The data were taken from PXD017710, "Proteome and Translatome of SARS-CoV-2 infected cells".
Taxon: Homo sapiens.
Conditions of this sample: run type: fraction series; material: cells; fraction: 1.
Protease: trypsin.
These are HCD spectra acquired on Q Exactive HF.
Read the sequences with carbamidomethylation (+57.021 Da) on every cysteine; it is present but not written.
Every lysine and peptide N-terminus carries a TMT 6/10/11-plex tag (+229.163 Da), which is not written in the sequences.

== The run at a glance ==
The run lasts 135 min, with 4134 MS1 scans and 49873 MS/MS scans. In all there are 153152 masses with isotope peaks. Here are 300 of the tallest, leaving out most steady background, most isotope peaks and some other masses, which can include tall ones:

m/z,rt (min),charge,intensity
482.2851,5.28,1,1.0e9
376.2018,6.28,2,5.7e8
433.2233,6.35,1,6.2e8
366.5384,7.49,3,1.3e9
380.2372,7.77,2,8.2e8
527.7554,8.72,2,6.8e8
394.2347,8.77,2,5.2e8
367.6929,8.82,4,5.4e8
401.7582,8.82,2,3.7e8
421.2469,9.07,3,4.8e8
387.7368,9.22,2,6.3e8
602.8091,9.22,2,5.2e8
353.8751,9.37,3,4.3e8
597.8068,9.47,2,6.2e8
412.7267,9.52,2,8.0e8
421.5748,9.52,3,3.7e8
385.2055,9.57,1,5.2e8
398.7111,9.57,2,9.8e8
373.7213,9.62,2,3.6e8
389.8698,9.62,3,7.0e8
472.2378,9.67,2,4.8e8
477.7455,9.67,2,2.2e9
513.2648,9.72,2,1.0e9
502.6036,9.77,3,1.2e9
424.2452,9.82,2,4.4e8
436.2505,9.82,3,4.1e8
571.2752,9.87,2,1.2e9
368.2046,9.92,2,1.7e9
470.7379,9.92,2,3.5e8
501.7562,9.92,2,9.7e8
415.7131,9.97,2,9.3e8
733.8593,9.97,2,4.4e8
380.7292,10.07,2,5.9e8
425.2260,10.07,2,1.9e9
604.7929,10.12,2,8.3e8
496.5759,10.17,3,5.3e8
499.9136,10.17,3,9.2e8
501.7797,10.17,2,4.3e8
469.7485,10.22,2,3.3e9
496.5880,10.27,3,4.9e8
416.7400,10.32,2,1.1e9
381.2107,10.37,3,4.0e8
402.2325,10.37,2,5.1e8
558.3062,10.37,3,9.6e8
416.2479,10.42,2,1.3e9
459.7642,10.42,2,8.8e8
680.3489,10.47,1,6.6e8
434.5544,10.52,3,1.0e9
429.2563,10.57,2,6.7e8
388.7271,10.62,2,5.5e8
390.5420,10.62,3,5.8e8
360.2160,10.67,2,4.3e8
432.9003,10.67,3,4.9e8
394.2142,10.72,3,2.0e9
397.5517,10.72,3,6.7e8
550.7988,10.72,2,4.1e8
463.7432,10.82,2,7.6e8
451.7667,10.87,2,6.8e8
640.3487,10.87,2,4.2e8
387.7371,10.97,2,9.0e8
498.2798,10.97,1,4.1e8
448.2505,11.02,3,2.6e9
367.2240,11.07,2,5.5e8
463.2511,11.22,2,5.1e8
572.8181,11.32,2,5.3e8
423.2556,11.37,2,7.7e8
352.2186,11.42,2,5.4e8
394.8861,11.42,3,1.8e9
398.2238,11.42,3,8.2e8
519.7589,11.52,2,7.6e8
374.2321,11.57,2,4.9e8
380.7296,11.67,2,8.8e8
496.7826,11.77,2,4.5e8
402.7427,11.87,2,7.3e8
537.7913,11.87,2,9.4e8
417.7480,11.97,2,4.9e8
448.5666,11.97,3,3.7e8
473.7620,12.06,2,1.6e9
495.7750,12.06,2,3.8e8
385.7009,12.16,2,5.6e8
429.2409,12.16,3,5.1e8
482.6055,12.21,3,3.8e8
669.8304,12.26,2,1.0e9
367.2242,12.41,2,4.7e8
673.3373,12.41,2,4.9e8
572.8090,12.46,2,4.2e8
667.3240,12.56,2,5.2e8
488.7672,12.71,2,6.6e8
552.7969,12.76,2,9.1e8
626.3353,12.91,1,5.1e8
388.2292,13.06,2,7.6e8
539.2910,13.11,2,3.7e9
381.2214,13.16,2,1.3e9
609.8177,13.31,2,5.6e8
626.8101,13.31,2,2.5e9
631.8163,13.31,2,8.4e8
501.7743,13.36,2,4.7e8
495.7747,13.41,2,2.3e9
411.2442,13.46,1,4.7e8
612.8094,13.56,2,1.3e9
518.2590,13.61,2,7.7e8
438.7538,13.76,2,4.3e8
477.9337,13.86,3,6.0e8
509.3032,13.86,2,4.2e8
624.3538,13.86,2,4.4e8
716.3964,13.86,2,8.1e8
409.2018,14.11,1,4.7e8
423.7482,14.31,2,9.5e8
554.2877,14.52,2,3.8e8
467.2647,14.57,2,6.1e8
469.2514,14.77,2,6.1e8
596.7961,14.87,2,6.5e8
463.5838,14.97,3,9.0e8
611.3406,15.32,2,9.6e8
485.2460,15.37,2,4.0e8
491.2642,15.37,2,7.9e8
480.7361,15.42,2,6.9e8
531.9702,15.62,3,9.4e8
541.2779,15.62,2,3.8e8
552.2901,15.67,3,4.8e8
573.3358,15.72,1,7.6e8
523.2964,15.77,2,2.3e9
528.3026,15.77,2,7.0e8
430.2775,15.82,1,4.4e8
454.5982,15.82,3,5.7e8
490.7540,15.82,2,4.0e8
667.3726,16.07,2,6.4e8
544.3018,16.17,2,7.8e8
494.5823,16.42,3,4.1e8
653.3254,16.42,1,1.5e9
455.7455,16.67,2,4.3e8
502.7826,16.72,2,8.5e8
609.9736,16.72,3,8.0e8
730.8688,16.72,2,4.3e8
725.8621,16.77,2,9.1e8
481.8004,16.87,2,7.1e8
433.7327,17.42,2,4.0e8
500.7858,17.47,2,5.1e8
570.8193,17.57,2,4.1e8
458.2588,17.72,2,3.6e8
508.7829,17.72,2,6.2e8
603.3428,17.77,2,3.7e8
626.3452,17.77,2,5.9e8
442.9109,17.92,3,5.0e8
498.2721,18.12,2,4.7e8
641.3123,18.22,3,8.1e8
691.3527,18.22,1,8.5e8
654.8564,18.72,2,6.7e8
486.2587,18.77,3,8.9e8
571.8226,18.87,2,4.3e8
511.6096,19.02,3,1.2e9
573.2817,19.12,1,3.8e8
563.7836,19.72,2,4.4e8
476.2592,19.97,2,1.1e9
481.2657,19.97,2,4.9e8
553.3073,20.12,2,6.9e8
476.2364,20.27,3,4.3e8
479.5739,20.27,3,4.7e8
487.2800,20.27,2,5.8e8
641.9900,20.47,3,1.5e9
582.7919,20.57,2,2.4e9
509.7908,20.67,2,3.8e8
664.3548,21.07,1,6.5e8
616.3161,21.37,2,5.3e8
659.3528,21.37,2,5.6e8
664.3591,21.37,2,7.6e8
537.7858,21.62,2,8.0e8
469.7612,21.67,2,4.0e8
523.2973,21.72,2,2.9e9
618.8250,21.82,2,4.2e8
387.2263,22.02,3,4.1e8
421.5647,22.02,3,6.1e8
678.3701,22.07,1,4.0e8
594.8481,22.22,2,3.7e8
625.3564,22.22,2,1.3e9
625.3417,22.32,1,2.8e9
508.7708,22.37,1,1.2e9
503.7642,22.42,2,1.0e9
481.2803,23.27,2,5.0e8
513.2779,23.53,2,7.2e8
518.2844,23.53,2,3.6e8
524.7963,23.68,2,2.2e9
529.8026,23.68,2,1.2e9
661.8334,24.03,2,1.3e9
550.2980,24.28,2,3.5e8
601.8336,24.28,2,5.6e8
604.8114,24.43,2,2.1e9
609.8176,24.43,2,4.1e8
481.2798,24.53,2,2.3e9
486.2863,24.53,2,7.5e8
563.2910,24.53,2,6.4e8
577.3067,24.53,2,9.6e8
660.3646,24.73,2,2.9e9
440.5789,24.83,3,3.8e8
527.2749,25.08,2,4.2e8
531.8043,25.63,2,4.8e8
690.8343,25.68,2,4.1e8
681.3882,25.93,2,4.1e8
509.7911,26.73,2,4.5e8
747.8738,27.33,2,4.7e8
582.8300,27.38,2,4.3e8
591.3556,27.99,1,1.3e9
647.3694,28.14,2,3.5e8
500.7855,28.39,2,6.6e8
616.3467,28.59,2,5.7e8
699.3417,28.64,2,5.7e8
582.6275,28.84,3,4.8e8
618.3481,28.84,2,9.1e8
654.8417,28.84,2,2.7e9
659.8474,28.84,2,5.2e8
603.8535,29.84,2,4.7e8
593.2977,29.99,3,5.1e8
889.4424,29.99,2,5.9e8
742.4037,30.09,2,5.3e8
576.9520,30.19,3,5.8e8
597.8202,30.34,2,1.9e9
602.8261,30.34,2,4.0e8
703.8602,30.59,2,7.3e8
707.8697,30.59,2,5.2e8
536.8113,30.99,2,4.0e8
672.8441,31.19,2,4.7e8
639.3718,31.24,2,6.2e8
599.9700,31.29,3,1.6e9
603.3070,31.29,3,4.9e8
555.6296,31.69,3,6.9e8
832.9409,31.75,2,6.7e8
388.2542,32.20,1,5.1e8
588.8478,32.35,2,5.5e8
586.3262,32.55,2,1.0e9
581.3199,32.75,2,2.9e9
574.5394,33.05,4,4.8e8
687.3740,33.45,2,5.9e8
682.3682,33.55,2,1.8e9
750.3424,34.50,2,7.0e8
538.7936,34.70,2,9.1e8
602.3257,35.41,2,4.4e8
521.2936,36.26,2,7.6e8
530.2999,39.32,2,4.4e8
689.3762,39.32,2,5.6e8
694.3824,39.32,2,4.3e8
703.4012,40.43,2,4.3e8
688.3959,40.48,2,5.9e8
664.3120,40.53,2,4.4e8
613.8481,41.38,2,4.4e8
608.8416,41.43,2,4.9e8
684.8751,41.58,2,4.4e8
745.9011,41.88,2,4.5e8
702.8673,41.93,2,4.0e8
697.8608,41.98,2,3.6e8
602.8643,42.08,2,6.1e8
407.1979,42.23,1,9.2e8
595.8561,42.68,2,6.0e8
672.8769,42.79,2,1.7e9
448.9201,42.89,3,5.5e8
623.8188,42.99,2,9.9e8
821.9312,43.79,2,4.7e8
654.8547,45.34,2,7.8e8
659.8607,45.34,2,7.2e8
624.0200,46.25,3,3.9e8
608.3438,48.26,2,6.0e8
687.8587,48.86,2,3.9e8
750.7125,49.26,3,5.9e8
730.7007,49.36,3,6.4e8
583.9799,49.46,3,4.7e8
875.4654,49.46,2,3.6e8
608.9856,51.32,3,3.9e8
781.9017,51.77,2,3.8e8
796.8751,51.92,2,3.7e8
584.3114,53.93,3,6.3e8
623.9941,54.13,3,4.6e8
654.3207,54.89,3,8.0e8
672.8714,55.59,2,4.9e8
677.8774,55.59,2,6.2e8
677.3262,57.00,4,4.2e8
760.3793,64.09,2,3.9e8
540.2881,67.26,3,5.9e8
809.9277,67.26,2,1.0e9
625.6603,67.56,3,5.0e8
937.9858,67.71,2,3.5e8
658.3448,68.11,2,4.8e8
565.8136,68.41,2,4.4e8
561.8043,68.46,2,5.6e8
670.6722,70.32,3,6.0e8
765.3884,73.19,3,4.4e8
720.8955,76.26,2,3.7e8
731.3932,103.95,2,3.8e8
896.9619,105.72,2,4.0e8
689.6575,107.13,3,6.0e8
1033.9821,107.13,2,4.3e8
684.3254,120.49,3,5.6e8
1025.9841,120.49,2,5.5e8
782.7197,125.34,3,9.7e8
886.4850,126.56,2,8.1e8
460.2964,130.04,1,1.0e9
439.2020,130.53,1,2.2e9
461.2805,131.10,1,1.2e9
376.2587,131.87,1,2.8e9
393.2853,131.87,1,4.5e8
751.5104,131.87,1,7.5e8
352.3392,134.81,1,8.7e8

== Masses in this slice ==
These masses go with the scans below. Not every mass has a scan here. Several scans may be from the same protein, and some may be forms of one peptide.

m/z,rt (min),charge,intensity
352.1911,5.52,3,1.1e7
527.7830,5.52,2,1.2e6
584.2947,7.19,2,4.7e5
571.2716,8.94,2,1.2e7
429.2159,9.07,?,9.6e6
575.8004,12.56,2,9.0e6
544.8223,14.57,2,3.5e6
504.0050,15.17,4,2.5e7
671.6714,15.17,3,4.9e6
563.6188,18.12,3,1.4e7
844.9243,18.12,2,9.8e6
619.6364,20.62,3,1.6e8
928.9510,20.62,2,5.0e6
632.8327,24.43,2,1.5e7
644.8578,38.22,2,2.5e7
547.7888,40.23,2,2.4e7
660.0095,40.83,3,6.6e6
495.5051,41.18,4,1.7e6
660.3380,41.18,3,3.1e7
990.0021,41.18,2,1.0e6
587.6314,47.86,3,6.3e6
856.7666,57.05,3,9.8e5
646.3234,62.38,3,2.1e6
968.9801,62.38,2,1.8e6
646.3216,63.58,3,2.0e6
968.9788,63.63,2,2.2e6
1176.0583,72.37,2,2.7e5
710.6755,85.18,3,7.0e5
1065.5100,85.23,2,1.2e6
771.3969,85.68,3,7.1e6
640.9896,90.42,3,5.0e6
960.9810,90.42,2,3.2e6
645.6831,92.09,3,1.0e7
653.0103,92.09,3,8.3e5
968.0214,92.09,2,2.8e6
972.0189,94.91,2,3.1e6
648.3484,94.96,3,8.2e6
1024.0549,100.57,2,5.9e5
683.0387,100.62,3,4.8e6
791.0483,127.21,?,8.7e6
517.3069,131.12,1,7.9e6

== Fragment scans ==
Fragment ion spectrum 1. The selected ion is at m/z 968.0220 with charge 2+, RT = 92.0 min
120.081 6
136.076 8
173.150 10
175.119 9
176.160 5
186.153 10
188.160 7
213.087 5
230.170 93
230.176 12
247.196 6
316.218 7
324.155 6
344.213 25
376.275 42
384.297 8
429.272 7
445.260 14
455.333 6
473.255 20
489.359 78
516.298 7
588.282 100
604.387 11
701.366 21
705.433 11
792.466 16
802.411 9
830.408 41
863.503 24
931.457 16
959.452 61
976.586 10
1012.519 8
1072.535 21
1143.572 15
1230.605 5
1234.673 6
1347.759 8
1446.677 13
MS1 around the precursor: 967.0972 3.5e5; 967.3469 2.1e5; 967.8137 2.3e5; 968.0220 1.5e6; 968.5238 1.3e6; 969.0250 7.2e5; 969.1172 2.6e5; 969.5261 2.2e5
Match: NEDLEEIASTDLK, 0.99
From: Immunoglobulin-binding protein 1 (IGBP1, P78318)
Peak assignments:
tag ion 230.170
a1 316.218
b1 344.213
y1 376.275
a2 445.260
b2 473.255
y2 489.359
b3 588.282
y3 604.387
b4 701.366
y4 705.433
y5 792.466
a5 802.411
b5 830.408
y6 863.503
a6 931.457
b6 959.452
y7 976.586
b7 1072.535
b8 1143.572
b9 1230.605
y9 1234.673
y10 1347.759
b11 1446.677

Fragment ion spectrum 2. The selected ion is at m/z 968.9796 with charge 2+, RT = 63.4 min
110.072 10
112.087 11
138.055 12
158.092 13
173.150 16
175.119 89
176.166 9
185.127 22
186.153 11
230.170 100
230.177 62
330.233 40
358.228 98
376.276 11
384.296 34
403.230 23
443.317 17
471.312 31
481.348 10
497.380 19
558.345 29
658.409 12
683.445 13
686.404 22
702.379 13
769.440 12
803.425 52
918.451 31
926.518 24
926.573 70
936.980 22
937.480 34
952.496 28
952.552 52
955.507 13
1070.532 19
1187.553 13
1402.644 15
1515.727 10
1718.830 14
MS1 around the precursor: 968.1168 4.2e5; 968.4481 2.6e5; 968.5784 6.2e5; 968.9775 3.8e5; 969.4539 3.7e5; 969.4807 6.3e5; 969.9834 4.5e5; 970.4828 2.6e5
Match: QISQM(ox)ADDTVAELDR, 0.99
From: Ribosome-recycling factor, mitochondrial (MRRF, Q96E11)
Peak assignments:
immonium R-NH3 112.087
y1-NH3 158.092
y1 175.119
tag ion 230.170
a1 330.233
b1 358.228
y3 403.230
a2 443.317
b2 471.312
b3 558.345
a4 658.409
b4 686.404
y6 702.379
b5-CH4SO 769.440
y7 803.425
y8 918.451
prec-CH4SO 2+ 936.980
prec-CH4SO 2+ isotope 937.480
b7-CH4SO 955.507
b8-CH4SO 1070.532
y11-CH4SO 1187.553
y13-CH4SO 1402.644
y14-CH4SO 1515.727

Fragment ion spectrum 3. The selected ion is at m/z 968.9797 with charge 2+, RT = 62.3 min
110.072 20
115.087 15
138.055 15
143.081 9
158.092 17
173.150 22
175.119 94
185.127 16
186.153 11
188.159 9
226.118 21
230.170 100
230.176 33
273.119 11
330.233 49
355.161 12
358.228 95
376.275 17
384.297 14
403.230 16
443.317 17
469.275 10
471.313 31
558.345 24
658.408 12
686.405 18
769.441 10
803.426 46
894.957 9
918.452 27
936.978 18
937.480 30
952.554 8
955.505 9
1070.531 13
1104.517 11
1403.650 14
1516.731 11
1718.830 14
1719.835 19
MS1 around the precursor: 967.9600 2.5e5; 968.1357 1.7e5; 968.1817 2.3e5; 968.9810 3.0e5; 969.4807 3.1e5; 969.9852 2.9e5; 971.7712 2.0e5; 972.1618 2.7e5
The same precursor as scan 2. Recurring here: scan 2's b1, b2, b3, b4, y1, y3, y7 and y8.
Match: QISQM(ox)ADDTVAELDR, 0.99
From: Ribosome-recycling factor, mitochondrial (MRRF, Q96E11)
Peak assignments:
y1-NH3 158.092
y1 175.119
tag ion 230.170
y2-NH3 273.119
a1 330.233
b1 358.228
y3 403.230
a2 443.317
b2 471.313
b3 558.345
a4 658.408
b4 686.405
b5-CH4SO 769.441
y7 803.426
y8 918.452
prec-CH4SO 2+ 936.978
prec-CH4SO 2+ isotope 937.480
b7-CH4SO 955.505
b8-CH4SO 1070.531
y10 1104.517

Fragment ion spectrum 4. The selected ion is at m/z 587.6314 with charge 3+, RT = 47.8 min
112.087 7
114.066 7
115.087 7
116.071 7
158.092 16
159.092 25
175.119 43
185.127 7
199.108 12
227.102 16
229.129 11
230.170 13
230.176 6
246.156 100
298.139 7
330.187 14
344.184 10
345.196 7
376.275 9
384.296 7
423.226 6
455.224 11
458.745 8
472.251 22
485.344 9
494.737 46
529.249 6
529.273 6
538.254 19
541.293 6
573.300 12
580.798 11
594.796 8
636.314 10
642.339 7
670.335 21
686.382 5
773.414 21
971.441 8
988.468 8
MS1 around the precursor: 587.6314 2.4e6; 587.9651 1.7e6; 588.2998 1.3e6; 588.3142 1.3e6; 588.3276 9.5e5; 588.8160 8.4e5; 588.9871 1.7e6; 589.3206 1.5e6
Match: DRGEWDSLTPEAR, 0.99
From: Ubiquitin conjugation factor E4 A (UBE4A, Q14139)
Peak assignments:
immonium R-NH3 112.087
y1-NH3 158.092
immonium W 159.092
y1 175.119
internal TP 199.108
internal PE 227.102
y2-NH3 229.129
tag ion 230.170
y2 246.156
internal PEA 298.139
b4 2+ 344.184
b1 345.196
y4-NH3 455.224
y4 472.251
b6 2+ 494.737
b7-H2O 2+ 529.249
b7 2+ 538.254
b3-NH3 541.293
y5 573.300
b8 2+ 594.796
b9-H2O 2+ 636.314
b4-NH3 670.335
y6 686.382
y7 773.414
b6-NH3 971.441
b6 988.468

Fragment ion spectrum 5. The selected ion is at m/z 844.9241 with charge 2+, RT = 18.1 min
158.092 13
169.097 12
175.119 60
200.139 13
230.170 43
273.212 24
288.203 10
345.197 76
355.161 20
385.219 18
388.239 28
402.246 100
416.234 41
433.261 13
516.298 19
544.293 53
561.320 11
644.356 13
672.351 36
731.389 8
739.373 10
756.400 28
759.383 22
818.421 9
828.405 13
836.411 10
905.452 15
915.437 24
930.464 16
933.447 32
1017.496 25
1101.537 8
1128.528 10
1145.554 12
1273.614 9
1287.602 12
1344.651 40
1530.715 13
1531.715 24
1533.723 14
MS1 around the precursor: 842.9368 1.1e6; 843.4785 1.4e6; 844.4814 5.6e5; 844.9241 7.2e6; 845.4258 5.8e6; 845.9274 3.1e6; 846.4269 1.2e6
Match: DAQQSSSPAADNLR, 0.99
From: Ubiquitin conjugation factor E4 A (UBE4A, Q14139)
Peak assignments:
y1-NH3 158.092
internal PA 169.097
y1 175.119
tag ion 230.170
y2 288.203
b1 345.197
internal PAAD 355.161
y3-NH3 385.219
a2 388.239
y3 402.246
b2 416.234
a3 516.298
b3 544.293
a4 644.356
b4 672.351
a5 731.389
y7-NH3 739.373
y7 756.400
b5 759.383
b6-H2O 828.405
prec-NH3 2+ 836.411
a7 905.452
b7-H2O 915.437
y9 930.464
b7 933.447
y10 1017.496
b9 1101.537
y11-NH3 1128.528
y11 1145.554
y12 1273.614
b11 1287.602
y13 1344.651

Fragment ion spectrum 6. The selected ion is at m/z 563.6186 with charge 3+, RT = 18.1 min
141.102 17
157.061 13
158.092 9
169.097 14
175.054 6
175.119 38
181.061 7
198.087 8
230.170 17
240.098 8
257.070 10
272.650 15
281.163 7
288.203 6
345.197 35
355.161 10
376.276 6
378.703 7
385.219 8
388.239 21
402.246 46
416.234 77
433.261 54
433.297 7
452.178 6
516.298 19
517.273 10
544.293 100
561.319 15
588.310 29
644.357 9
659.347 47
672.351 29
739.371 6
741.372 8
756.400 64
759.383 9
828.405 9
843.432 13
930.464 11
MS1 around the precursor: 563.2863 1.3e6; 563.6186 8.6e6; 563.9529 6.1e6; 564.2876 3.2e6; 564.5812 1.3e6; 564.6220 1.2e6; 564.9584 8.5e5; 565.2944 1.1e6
The same neutral mass as scan 5, at another charge and at about the same time. Shared peaks include scan 5's b3, b4, b5, y1, y2, y3, y7 and y9.
Match: DAQQSSSPAADNLR, 0.99
From: Ubiquitin conjugation factor E4 A (UBE4A, Q14139)
Peak assignments:
internal PA-CO 141.102
y1-NH3 158.092
internal PA 169.097
y1 175.119
tag ion 230.170
y2 288.203
b1 345.197
internal PAAD 355.161
y7 2+ 378.703
y3-NH3 385.219
a2 388.239
y3 402.246
b2 416.234
a3 516.298
y4 517.273
b3 544.293
y5 588.310
a4 644.357
y6 659.347
b4 672.351
y7-NH3 739.371
b5-H2O 741.372
y7 756.400
b5 759.383
b6-H2O 828.405
y8 843.432
y9 930.464

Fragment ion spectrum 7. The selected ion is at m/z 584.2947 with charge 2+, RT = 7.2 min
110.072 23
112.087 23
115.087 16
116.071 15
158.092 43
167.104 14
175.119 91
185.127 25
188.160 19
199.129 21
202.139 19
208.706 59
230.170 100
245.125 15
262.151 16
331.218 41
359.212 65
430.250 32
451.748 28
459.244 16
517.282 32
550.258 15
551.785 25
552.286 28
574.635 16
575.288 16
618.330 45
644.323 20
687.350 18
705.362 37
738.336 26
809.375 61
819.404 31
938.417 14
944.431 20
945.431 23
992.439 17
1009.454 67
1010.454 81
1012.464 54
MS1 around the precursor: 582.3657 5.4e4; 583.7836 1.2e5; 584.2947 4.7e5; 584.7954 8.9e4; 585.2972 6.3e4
Match: EASTSNSSR, 0.99
From: Immunoglobulin-binding protein 1 (IGBP1, P78318)
Peak assignments:
immonium R-NH3 112.087
y1-NH3 158.092
y1 175.119
tag ion 230.170
y2-NH3 245.125
y2 262.151
a1 331.218
b1 359.212
b2 430.250
b3 517.282
y5 550.258
prec-H2O 2+ 575.288
b4 618.330
b5-H2O 687.350
b5 705.362
y7 738.336
y8 809.375
b6 819.404

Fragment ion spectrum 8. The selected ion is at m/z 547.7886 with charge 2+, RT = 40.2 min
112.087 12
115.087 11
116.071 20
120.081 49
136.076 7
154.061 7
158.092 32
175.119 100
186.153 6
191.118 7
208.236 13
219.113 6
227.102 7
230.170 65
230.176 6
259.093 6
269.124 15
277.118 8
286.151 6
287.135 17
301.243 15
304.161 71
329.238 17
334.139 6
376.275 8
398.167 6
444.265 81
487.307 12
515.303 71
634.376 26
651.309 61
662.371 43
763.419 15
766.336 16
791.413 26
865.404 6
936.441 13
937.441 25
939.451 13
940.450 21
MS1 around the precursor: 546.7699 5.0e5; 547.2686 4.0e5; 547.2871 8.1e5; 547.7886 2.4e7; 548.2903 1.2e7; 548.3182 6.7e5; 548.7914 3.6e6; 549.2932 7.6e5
Match: VDAFEER, 0.99
From: Thiopurine S-methyltransferase (TPMT, P51580)
Peak assignments:
immonium R-NH3 112.087
immonium F 120.081
y1-NH3 158.092
y1 175.119
internal AF-CO 191.118
internal AF 219.113
tag ion 230.170
internal EE 259.093
internal FE 277.118
y2-H2O 286.151
y2-NH3 287.135
a1 301.243
y2 304.161
b1 329.238
internal DAF 334.139
b2 444.265
a3 487.307
b3 515.303
a4 634.376
y5 651.309
b4 662.371
a5 763.419
y6 766.336
b5 791.413

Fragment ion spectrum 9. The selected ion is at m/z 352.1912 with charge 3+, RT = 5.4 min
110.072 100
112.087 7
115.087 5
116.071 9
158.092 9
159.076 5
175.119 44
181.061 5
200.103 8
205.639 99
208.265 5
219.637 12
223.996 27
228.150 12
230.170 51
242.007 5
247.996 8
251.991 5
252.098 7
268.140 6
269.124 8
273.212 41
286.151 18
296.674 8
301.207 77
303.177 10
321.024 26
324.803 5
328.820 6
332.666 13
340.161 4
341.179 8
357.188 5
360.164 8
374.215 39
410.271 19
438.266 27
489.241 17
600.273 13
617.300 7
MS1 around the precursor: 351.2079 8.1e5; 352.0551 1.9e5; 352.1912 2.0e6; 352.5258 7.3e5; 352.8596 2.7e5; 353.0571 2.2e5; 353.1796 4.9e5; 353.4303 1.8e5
Match: AHQDAQR, 0.99
From: Junction plakoglobin (JUP, P14923)
Peak assignments:
immonium H 110.072
immonium R-NH3 112.087
y1-NH3 158.092
y1 175.119
internal AQ 200.103
b2 2+ 219.637
tag ion 230.170
a1 273.212
y2-NH3 286.151
b1 301.207
y2 303.177
b4-NH3 2+ 332.666
b4 2+ 341.179
y3-NH3 357.188
y3 374.215
a2 410.271
b2 438.266
y4 489.241
y5-NH3 600.273
y5 617.300

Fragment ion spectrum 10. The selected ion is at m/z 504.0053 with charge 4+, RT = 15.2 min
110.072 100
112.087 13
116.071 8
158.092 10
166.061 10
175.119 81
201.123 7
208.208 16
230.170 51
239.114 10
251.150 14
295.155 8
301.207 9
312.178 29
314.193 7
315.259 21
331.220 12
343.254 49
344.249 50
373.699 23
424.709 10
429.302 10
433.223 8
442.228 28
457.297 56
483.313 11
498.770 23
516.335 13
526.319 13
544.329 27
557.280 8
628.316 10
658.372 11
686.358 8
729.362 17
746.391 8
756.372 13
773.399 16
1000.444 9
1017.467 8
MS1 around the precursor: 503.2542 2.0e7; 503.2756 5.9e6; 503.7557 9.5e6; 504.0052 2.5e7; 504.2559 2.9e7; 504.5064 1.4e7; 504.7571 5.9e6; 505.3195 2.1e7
Match: LNSNDEDIHTANERR, 0.99
From: Argininosuccinate lyase (ASL, P04424)
Peak assignments:
immonium H 110.072
immonium R-NH3 112.087
y1-NH3 158.092
y1 175.119
tag ion 230.170
internal HT 239.114
internal IH 251.150
y7 3+ 295.155
y2-NH3 314.193
a1 315.259
y2 331.220
b1 343.254
y6 2+ 373.699
a2 429.302
y7-H2O 2+ 433.223
y7 2+ 442.228
b2 457.297
y8 2+ 498.770
a3 516.335
b3-H2O 526.319
b3 544.329
y4-NH3 557.280
y5-NH3 628.316
b4 658.372
y6-NH3 729.362
y6 746.391
b5-NH3 756.372
b5 773.399
b7-NH3 1000.444
b7 1017.467

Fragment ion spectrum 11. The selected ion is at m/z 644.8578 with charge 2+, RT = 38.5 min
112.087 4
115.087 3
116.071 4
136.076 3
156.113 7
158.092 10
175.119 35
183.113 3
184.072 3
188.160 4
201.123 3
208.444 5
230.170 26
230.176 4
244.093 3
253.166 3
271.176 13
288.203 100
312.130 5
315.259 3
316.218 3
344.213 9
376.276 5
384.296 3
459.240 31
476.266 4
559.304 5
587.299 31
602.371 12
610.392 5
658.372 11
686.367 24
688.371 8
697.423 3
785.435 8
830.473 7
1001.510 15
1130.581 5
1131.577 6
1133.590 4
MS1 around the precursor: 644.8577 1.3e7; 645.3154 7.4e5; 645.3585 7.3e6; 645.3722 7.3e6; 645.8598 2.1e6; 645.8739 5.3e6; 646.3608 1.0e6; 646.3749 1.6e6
Match: NDQVVTDLR, 0.99
From: Argininosuccinate lyase (ASL, P04424)
Peak assignments:
immonium R-NH3 112.087
y1-NH3 158.092
y1 175.119
internal VT-H2O 183.113
internal VT 201.123
tag ion 230.170
internal DQ 244.093
y2-NH3 271.176
y2 288.203
a1 316.218
b1 344.213
b2 459.240
a3 559.304
b3 587.299
a4 658.372
b4 686.367
b5 785.435
y7 830.473
b7 1001.510

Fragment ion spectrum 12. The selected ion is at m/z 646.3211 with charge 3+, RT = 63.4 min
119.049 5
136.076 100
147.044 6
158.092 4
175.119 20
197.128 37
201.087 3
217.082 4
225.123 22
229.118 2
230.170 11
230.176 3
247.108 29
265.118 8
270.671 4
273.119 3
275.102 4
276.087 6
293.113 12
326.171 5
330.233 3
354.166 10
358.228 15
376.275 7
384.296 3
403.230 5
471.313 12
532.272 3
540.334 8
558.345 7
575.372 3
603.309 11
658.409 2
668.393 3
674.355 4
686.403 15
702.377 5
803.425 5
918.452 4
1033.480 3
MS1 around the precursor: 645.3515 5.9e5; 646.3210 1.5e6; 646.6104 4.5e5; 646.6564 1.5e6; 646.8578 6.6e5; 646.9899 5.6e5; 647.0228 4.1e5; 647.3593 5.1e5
The same neutral mass as scan 2, at another charge and at about the same time. Shared peaks include scan 2's b2, b3, b4, y1, y3, y6, y7 and y8.
Match: QISQM(ox)ADDTVAELDR, 0.99
From: Ribosome-recycling factor, mitochondrial (MRRF, Q96E11)
Peak assignments:
y1-NH3 158.092
y1 175.119
tag ion 230.170
y2-NH3 273.119
a1 330.233
b1 358.228
y3 403.230
b2 471.313
y4 532.272
b3-H2O 540.334
b3 558.345
y5 603.309
a4 658.409
b4-H2O 668.393
b4 686.403
y6 702.377
y7 803.425
y8 918.452
y9 1033.480

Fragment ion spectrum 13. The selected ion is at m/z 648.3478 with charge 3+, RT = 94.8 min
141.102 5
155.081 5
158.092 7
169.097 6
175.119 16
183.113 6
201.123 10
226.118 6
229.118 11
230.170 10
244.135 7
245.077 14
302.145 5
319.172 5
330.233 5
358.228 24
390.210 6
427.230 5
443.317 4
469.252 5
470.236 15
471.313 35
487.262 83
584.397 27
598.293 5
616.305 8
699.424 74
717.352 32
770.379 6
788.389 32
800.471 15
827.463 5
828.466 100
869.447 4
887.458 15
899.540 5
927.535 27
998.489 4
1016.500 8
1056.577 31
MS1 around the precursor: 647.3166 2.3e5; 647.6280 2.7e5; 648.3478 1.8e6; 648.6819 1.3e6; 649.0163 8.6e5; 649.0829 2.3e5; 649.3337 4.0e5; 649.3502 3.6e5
Match: QLLDEVEVATEPAGSR, 0.99
From: Immunoglobulin-binding protein 1 (IGBP1, P78318)
Peak assignments:
internal PA-CO 141.102
y1-NH3 158.092
internal PA 169.097
y1 175.119
internal LD-CO 201.123
internal PAG 226.118
internal LD 229.118
tag ion 230.170
y5 2+ 244.135
internal DE 245.077
y3-NH3 302.145
y3 319.172
a1 330.233
b1 358.228
y4 390.210
a2 443.317
y5-H2O 469.252
y5-NH3 470.236
b2 471.313
y5 487.262
b3 584.397
y6-H2O 598.293
y6 616.305
b4 699.424
y7 717.352
y8-H2O 770.379
y8 788.389
a5 800.471
b5 828.466
y9-H2O 869.447
y9 887.458
a6 899.540
b6 927.535
y10-H2O 998.489
y10 1016.500
b7 1056.577

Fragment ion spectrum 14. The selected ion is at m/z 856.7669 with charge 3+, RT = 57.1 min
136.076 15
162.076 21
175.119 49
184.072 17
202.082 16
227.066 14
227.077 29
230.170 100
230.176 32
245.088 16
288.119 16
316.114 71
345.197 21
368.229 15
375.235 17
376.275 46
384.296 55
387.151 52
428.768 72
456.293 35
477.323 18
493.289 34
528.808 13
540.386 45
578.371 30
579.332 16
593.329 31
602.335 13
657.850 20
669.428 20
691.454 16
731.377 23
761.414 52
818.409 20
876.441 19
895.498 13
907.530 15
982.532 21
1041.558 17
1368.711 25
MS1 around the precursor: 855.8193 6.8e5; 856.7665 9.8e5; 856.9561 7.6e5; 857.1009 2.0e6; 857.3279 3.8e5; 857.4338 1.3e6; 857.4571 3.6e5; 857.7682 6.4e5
Match: KGPDEAEESQYDSGIESLR, 0.99
From: NF-kappa-B inhibitor epsilon (NFKBIE, O00221)
Peak assignments:
immonium Y 136.076
y1 175.119
tag ion 230.170
internal DEA 316.114
y3 375.235
b4 2+ 428.768
b5 2+ 493.289
b6 2+ 528.808
b7 2+ 593.329
b8 2+ 657.850
y7 761.414
y8 876.441

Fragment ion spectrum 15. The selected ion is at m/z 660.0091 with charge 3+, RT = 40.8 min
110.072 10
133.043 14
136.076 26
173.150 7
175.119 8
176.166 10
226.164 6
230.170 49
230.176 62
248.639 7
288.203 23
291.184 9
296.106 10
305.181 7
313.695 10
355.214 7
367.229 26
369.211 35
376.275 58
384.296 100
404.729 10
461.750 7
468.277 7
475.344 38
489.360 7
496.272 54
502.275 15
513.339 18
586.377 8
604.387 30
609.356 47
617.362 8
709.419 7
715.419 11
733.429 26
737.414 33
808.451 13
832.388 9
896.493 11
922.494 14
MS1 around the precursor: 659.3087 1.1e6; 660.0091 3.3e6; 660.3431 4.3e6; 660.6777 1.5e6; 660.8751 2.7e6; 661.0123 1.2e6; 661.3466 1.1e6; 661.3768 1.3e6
Match: HELQANCYEEVK, 0.99
From: Cofilin-1 (CFL1, P23528)
Peak assignments:
immonium H 110.072
immonium C(cam) 133.043
immonium Y 136.076
tag ion 230.170
b2 2+ 248.639
b3 2+ 305.181
b1 367.229
b4 2+ 369.211
y1 376.275
b5 2+ 404.729
b6 2+ 461.750
a2 468.277
y2 475.344
b2 496.272
y3-H2O 586.377
y3 604.387
b3 609.356
a4 709.419
y4-H2O 715.419
y4 733.429
b4 737.414
b5 808.451
y5 896.493
b6 922.494

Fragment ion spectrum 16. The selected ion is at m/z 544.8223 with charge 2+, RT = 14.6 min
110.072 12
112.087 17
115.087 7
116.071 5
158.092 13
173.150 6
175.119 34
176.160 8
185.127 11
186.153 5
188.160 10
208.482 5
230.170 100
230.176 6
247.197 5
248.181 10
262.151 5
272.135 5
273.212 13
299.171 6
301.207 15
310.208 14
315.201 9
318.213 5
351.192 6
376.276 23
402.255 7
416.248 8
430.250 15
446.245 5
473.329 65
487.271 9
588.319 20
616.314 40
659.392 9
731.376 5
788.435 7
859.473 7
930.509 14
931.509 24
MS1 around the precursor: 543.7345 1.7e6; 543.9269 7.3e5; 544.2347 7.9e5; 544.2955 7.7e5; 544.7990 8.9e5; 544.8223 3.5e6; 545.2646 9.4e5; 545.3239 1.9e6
Match: no reliable match

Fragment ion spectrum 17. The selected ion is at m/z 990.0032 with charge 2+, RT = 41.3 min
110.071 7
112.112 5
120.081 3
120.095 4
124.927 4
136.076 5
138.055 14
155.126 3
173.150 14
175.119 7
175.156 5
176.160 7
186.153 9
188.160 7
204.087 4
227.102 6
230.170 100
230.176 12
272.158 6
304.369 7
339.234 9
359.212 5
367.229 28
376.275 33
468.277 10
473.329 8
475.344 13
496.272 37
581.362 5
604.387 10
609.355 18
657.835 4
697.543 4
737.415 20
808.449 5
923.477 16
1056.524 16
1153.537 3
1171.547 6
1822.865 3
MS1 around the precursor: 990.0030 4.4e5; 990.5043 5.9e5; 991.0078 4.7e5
Against scan 15, this peptide measures about 0.99 Da heavier. The peaks in common include scan 15's b1, b2, b3, b4, b5, y1, y2 and y3. Moved by the same mass: that scan's b6 to 923.477.
Match: HELQAN(deam)CYEEVK, 0.99
From: Cofilin-1 (CFL1, P23528)
Peak assignments:
immonium H 110.071
immonium Y 136.076
tag ion 230.170
a1 339.234
b1 367.229
y1 376.275
a2 468.277
y2 475.344
b2 496.272
a3 581.362
y3 604.387
b3 609.355
b4 737.415
b5 808.449
b6 923.477
y6 1056.524
y7-H2O 1153.537
y7 1171.547

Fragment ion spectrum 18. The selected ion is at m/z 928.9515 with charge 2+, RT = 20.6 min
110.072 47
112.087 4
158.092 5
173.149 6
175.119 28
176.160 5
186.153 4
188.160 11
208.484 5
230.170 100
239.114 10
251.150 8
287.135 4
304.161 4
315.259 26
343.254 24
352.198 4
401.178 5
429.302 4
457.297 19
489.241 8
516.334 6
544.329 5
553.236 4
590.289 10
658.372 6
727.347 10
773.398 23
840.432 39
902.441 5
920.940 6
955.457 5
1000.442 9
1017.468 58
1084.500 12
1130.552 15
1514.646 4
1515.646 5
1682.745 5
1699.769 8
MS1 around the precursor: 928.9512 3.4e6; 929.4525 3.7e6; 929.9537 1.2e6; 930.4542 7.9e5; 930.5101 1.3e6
Compared with scan 10, this peptide measures about 156.10 Da lighter. Shared peaks include scan 10's b1, b2, b3, b4, b5, b7 and y1. Moved by the same mass: scan 10's y6 to 590.289 (y5 here).
Match: LNSNDEDIHTANER, 0.99
From: Argininosuccinate lyase (ASL, P04424)
Peak assignments:
immonium H 110.072
immonium R-NH3 112.087
y1-NH3 158.092
y1 175.119
tag ion 230.170
internal HT 239.114
internal IH 251.150
y2-NH3 287.135
y2 304.161
a1 315.259
b1 343.254
internal IHT 352.198
y3-NH3 401.178
a2 429.302
b2 457.297
y4 489.241
a3 516.334
b3 544.329
y5 590.289
b4 658.372
y6 727.347
b5 773.398
y7 840.432
b6 902.441
y8 955.457
b7-NH3 1000.442
b7 1017.468
y9 1084.500
b8 1130.552
y13 1514.646
y13 isotope 1515.646

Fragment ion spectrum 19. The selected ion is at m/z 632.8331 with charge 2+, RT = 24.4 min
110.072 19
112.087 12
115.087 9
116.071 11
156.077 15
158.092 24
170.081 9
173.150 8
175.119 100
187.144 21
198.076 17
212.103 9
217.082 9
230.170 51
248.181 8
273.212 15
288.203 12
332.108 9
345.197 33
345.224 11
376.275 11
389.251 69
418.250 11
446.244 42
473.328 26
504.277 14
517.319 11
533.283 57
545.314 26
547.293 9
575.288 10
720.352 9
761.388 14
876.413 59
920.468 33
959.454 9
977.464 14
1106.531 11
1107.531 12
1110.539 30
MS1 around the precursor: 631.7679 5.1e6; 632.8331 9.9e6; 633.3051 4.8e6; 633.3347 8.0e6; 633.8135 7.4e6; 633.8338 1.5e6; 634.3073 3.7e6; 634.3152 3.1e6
Match: DTVSEDTIR, 0.99
From: Ribosome-recycling factor, mitochondrial (MRRF, Q96E11)
Peak assignments:
immonium R-NH3 112.087
y1-NH3 158.092
y1 175.119
internal SE 217.082
tag ion 230.170
y2 288.203
internal SED 332.108
b1 345.197
y3 389.251
a2 418.250
b2 446.244
y4 504.277
a3 517.319
b3 545.314
y6 720.352
b5 761.388
b6 876.413
y8 920.468
b7-H2O 959.454
b7 977.464

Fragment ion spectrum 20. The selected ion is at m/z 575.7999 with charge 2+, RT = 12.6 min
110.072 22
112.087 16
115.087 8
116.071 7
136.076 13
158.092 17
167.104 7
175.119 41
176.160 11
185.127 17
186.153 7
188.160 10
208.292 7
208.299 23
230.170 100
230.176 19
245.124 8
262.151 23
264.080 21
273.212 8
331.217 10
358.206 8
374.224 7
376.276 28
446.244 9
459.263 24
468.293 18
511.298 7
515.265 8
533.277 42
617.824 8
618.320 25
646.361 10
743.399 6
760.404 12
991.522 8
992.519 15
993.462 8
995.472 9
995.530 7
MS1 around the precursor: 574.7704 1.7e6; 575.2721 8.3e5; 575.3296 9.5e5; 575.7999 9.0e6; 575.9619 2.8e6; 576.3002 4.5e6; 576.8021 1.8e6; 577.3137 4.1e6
Match: STDLNESR, 0.85 / none of these, 0.15
From: Patatin-like phospholipase domain-containing protein 6 (PNPLA6, Q8IY17)
Peak assignments:
immonium R-NH3 112.087
y1-NH3 158.092
y1 175.119
tag ion 230.170
y2-NH3 245.124
y2 262.151
b3-H2O 515.265
b3 533.277
y5 618.320
b4 646.361
b5 760.404

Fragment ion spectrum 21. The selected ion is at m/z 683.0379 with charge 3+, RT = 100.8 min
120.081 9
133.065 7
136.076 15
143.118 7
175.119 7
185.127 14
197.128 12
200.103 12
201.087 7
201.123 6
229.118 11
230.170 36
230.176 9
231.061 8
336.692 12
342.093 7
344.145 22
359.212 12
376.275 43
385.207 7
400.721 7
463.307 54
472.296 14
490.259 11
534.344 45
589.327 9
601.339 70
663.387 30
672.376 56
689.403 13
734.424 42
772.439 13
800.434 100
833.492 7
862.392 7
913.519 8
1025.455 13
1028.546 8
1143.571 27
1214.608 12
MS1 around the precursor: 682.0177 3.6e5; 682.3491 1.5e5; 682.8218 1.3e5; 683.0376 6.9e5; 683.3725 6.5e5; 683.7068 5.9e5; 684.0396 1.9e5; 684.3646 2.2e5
Match: ELEAQLDDAVAEASK, 0.99
From: Serine/threonine-protein kinase MRCK beta (CDC42BPB, Q9Y5S2)
Peak assignments:
internal AQ 200.103
internal EA 201.087
internal LD-CO 201.123
internal LD 229.118
tag ion 230.170
internal DD 231.061
internal LDD 344.145
b1 359.212
y1 376.275
y2 463.307
b2 472.296
y3 534.344
b3 601.339
y4 663.387
b4 672.376
y5 734.424
a5 772.439
b5 800.434
y6 833.492
b6 913.519
b7 1028.546
b8 1143.571
b9 1214.608

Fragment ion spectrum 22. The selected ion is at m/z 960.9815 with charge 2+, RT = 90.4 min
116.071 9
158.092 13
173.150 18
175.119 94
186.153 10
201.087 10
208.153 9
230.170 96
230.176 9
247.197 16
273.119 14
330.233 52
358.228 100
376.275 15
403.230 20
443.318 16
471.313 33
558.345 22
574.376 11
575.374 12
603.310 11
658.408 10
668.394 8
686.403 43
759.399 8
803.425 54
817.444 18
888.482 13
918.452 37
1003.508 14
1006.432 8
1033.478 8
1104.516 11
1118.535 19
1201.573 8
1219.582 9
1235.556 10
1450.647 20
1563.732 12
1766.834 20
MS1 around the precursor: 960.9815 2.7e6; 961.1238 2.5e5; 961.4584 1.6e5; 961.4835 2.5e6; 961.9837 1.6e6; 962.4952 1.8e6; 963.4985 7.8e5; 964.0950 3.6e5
Compared with scan 12, the neutral mass is about 15.99 Da lighter. The peaks in common include scan 12's b3, b4, y1, y3, y5, y7, y8 and y9.
Match: QISQMADDTVAELDR, 0.99
From: Ribosome-recycling factor, mitochondrial (MRRF, Q96E11)
Peak assignments:
y1-NH3 158.092
y1 175.119
internal AE 201.087
tag ion 230.170
y2-NH3 273.119
a1 330.233
b1 358.228
y3 403.230
a2 443.318
b2 471.313
b3 558.345
y5 603.310
a4 658.408
b4-H2O 668.394
b4 686.403
y7 803.425
b5 817.444
b6 888.482
y8 918.452
b7 1003.508
y9 1033.478
y10 1104.516
b8 1118.535
b9-H2O 1201.573
b9 1219.582
y11 1235.556
y13 1450.647
y14 1563.732

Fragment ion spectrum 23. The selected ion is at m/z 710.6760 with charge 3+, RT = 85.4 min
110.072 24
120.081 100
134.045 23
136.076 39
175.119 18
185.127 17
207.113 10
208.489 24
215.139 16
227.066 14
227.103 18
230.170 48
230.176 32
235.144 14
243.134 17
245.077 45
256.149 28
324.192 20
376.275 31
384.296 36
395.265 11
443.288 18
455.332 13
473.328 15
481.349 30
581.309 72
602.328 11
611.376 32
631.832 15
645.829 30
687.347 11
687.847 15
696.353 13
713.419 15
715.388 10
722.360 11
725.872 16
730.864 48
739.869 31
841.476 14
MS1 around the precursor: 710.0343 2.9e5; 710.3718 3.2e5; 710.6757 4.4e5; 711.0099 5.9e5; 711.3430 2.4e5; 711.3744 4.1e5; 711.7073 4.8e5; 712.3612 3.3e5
Match: SARPELYDETSFELED, 0.90
From: Serine palmitoyltransferase 3 (SPTLC3, Q9NUV7)
Peak assignments:
immonium F 120.081
y1 134.045
immonium Y 136.076
internal EL-CO 215.139
internal PE 227.103
tag ion 230.170
internal EL 243.134
y2-H2O 245.077
b8 2+ 581.309
b9 2+ 645.829
b10-H2O 2+ 687.347
b10-H2O 2+ isotope 687.847
b10 2+ 696.353
b11-H2O 2+ 730.864
b11 2+ 739.869

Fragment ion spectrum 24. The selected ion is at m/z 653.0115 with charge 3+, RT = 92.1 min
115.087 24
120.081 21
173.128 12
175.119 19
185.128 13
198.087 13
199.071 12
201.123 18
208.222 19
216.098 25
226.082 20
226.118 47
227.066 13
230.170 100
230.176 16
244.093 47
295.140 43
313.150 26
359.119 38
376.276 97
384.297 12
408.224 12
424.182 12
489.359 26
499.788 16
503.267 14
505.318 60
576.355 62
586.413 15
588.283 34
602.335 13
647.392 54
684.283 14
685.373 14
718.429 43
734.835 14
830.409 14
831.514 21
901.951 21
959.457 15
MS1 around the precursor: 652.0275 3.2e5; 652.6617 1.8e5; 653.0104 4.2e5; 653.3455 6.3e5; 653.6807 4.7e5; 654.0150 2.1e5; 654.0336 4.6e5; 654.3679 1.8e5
Match: NEDLEEIASTDLK, carrying a sodium ion in place of a proton (+21.982 Da) at an undetermined site, 0.40 / none of these, 0.60
From: Immunoglobulin-binding protein 1 (IGBP1, P78318), if the peptide is right
Peak assignments:
tag ion 230.170
y1 376.276
y2 489.359
y7 2+ 499.788
b3 588.283
y10 2+ 685.373
b5 830.409
b6 959.457

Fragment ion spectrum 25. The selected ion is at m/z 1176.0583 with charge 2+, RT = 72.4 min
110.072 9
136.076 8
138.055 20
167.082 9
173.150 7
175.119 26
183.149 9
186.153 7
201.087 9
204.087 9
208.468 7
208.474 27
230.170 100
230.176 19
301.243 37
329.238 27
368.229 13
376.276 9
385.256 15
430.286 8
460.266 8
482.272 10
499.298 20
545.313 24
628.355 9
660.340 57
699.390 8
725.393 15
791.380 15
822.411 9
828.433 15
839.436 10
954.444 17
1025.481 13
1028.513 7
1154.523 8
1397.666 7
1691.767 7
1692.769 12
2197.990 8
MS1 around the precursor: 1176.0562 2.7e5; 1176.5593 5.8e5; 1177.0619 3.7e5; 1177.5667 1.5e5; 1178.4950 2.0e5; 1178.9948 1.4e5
Match: VTDDMYAEQTENPENPLR, 0.99
From: Transcriptional regulator QRICH1 (QRICH1, Q2TAL8)
Peak assignments:
immonium Y 136.076
y1 175.119
internal AE 201.087
tag ion 230.170
a1 301.243
b1 329.238
y3-NH3 368.229
y3 385.256
b2 430.286
y4-NH3 482.272
y4 499.298
b3 545.313
b4 660.340
y6 725.393
b5 791.380
y7-NH3 822.411
y7 839.436
b6 954.444
b7 1025.481
b8 1154.523
y12 1397.666
y14 1691.767
y14 isotope 1692.769

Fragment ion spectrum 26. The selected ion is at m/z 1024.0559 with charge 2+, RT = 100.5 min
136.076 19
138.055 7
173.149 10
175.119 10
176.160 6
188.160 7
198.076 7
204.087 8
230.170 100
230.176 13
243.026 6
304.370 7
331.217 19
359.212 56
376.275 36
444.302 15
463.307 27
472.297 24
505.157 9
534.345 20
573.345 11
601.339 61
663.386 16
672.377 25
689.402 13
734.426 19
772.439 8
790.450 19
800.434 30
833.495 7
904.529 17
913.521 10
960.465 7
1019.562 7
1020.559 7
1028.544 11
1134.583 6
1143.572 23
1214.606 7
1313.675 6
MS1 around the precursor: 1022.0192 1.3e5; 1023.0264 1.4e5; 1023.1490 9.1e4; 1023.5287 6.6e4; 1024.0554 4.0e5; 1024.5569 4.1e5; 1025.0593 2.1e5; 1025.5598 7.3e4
Same neutral mass as scan 21, in a different charge state and at about the same time. Shared peaks include scan 21's b8, b9, y1, y2, y3, y4, y5 and y6.
Match: ELEAQLDDAVAEASK, 0.99
From: Serine/threonine-protein kinase MRCK beta (CDC42BPB, Q9Y5S2)
Peak assignments:
tag ion 230.170
a1 331.217
b1 359.212
y1 376.275
a2 444.302
y2 463.307
b2 472.297
y3 534.345
a3 573.345
b3 601.339
y4 663.386
b4 672.377
y5 734.426
a5 772.439
b5 800.434
y6 833.495
y7 904.529
b6 913.521
y8 1019.562
y8 isotope 1020.559
b7 1028.544
y9 1134.583
b8 1143.572
b9 1214.606
b10 1313.675

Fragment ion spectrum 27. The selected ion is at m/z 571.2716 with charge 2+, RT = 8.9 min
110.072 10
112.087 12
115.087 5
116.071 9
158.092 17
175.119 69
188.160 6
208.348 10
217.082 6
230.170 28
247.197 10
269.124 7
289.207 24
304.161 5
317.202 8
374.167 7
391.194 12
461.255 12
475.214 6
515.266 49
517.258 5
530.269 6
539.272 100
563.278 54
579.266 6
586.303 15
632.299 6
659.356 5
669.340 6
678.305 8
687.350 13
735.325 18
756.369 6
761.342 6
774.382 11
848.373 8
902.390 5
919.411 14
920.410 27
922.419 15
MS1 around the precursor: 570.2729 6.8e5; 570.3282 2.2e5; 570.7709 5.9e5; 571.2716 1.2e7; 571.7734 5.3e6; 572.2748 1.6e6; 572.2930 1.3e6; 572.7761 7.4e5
Match: SM(ox)DATSER, 0.99
From: Argininosuccinate lyase (ASL, P04424)
Peak assignments:
immonium R-NH3 112.087
y1-NH3 158.092
y1 175.119
tag ion 230.170
a1 289.207
y2 304.161
b1 317.202
y3-NH3 374.167
y3 391.194
y4-NH3 475.214
b3-CH4SO 515.266
prec-CH4SO 2+ 539.272
y5 563.278
b3 579.266
b4-CH4SO 586.303
y6 678.305
b5-CH4SO 687.350
y7-CH4SO 761.342
b6-CH4SO 774.382

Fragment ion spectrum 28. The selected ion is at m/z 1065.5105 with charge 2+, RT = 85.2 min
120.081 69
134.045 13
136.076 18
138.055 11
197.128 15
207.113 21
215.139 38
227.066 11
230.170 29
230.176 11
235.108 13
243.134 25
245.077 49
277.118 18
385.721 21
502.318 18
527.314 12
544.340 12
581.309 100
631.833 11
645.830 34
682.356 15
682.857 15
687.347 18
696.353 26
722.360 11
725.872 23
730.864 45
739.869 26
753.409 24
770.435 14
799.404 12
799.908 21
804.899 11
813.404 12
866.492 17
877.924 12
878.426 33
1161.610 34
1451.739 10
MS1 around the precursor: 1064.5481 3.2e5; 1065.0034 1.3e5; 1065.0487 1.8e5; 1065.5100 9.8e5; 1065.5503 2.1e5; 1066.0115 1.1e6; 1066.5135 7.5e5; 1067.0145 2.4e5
The same neutral mass as scan 23, at another charge and at about the same time. Recurring here: scan 23's b8 2+, b9 2+, b10 2+, b11 2+ and y1.
Match: SARPELYDETSFELED, 0.99
From: Serine palmitoyltransferase 3 (SPTLC3, Q9NUV7)
Peak assignments:
immonium F 120.081
y1 134.045
immonium Y 136.076
internal SF-CO 207.113
internal EL-CO 215.139
tag ion 230.170
internal SF 235.108
internal EL 243.134
y2-H2O 245.077
internal FE 277.118
b3-NH3 527.314
b3 544.340
b8 2+ 581.309
b9 2+ 645.830
b10-H2O 2+ 687.347
b10 2+ 696.353
b11-H2O 2+ 730.864
b11 2+ 739.869
b5-NH3 753.409
b5 770.435
b12 2+ 813.404
b6-NH3 866.492
b13 2+ 877.924
b8 1161.610

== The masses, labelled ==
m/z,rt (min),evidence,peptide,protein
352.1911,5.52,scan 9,AHQDAQR,JUP
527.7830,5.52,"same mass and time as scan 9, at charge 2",AHQDAQR,JUP
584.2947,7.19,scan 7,EASTSNSSR,IGBP1
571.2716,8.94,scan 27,SM(ox)DATSER,ASL
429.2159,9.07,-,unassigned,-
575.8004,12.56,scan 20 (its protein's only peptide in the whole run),STDLNESR,PNPLA6 (rests on one peptide)
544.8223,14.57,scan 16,unassigned,-
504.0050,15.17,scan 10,LNSNDEDIHTANERR,ASL
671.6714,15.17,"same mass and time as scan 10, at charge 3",LNSNDEDIHTANERR,ASL
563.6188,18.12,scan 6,DAQQSSSPAADNLR,UBE4A
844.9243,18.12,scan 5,DAQQSSSPAADNLR,UBE4A
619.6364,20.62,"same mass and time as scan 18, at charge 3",LNSNDEDIHTANER,ASL
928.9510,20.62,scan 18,LNSNDEDIHTANER,ASL
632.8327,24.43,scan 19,DTVSEDTIR,MRRF
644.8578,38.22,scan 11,NDQVVTDLR,ASL
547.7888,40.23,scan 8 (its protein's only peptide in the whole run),VDAFEER,TPMT (rests on one peptide)
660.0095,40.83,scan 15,HELQANCYEEVK,CFL1
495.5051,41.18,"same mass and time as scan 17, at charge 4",HELQAN(deam)CYEEVK,CFL1
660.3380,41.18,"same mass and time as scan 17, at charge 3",HELQAN(deam)CYEEVK,CFL1
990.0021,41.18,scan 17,HELQAN(deam)CYEEVK,CFL1
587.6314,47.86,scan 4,DRGEWDSLTPEAR,UBE4A
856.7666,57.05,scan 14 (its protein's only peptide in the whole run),KGPDEAEESQYDSGIESLR,NFKBIE (rests on one peptide)
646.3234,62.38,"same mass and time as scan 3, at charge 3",QISQM(ox)ADDTVAELDR,MRRF
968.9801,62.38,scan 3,QISQM(ox)ADDTVAELDR,MRRF
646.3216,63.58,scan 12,QISQM(ox)ADDTVAELDR,MRRF
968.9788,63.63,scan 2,QISQM(ox)ADDTVAELDR,MRRF
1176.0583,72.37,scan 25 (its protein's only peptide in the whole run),VTDDMYAEQTENPENPLR,QRICH1 (rests on one peptide)
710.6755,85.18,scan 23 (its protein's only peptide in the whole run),SARPELYDETSFELED,SPTLC3 (rests on one peptide)
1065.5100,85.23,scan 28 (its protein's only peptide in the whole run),SARPELYDETSFELED,SPTLC3 (rests on one peptide)
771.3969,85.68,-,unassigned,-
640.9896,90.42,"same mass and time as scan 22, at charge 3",QISQMADDTVAELDR,MRRF
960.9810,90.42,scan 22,QISQMADDTVAELDR,MRRF
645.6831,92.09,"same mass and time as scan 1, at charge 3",NEDLEEIASTDLK,IGBP1
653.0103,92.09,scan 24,"NEDLEEIASTDLK and a sodium ion in place of a proton (+21.982 Da), position not fixed by the fragments (only a guess)","IGBP1, if the peptide is right"
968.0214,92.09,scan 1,NEDLEEIASTDLK,IGBP1
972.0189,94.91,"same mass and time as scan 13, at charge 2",QLLDEVEVATEPAGSR,IGBP1
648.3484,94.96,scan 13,QLLDEVEVATEPAGSR,IGBP1
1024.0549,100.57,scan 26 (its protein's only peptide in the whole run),ELEAQLDDAVAEASK,CDC42BPB (rests on one peptide)
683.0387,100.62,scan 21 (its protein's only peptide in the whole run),ELEAQLDDAVAEASK,CDC42BPB (rests on one peptide)
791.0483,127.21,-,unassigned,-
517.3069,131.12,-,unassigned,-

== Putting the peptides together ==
- Scans 1, 7 and 13: 3 peptides of Immunoglobulin-binding protein 1 (IGBP1, P78318). These scans cover residues 21-36, 65-77 and 226-234 of its 339 residues. Scan 24 may belong here too.
- Scans 2, 3, 12, 19 and 22: 2 peptides of Ribosome-recycling factor, mitochondrial (MRRF, Q96E11). These scans cover residues 224-232 and 237-251 of its 262 residues.
- Scans 4, 5 and 6: 2 peptides of Ubiquitin conjugation factor E4 A (UBE4A, Q14139). These scans cover residues 545-558 and 817-829 of its 1066 residues.
- Scans 10, 11, 18 and 27: 4 peptides of Argininosuccinate lyase (ASL, P04424). These scans cover residues 81-95, 114-122 and 229-236 of its 464 residues.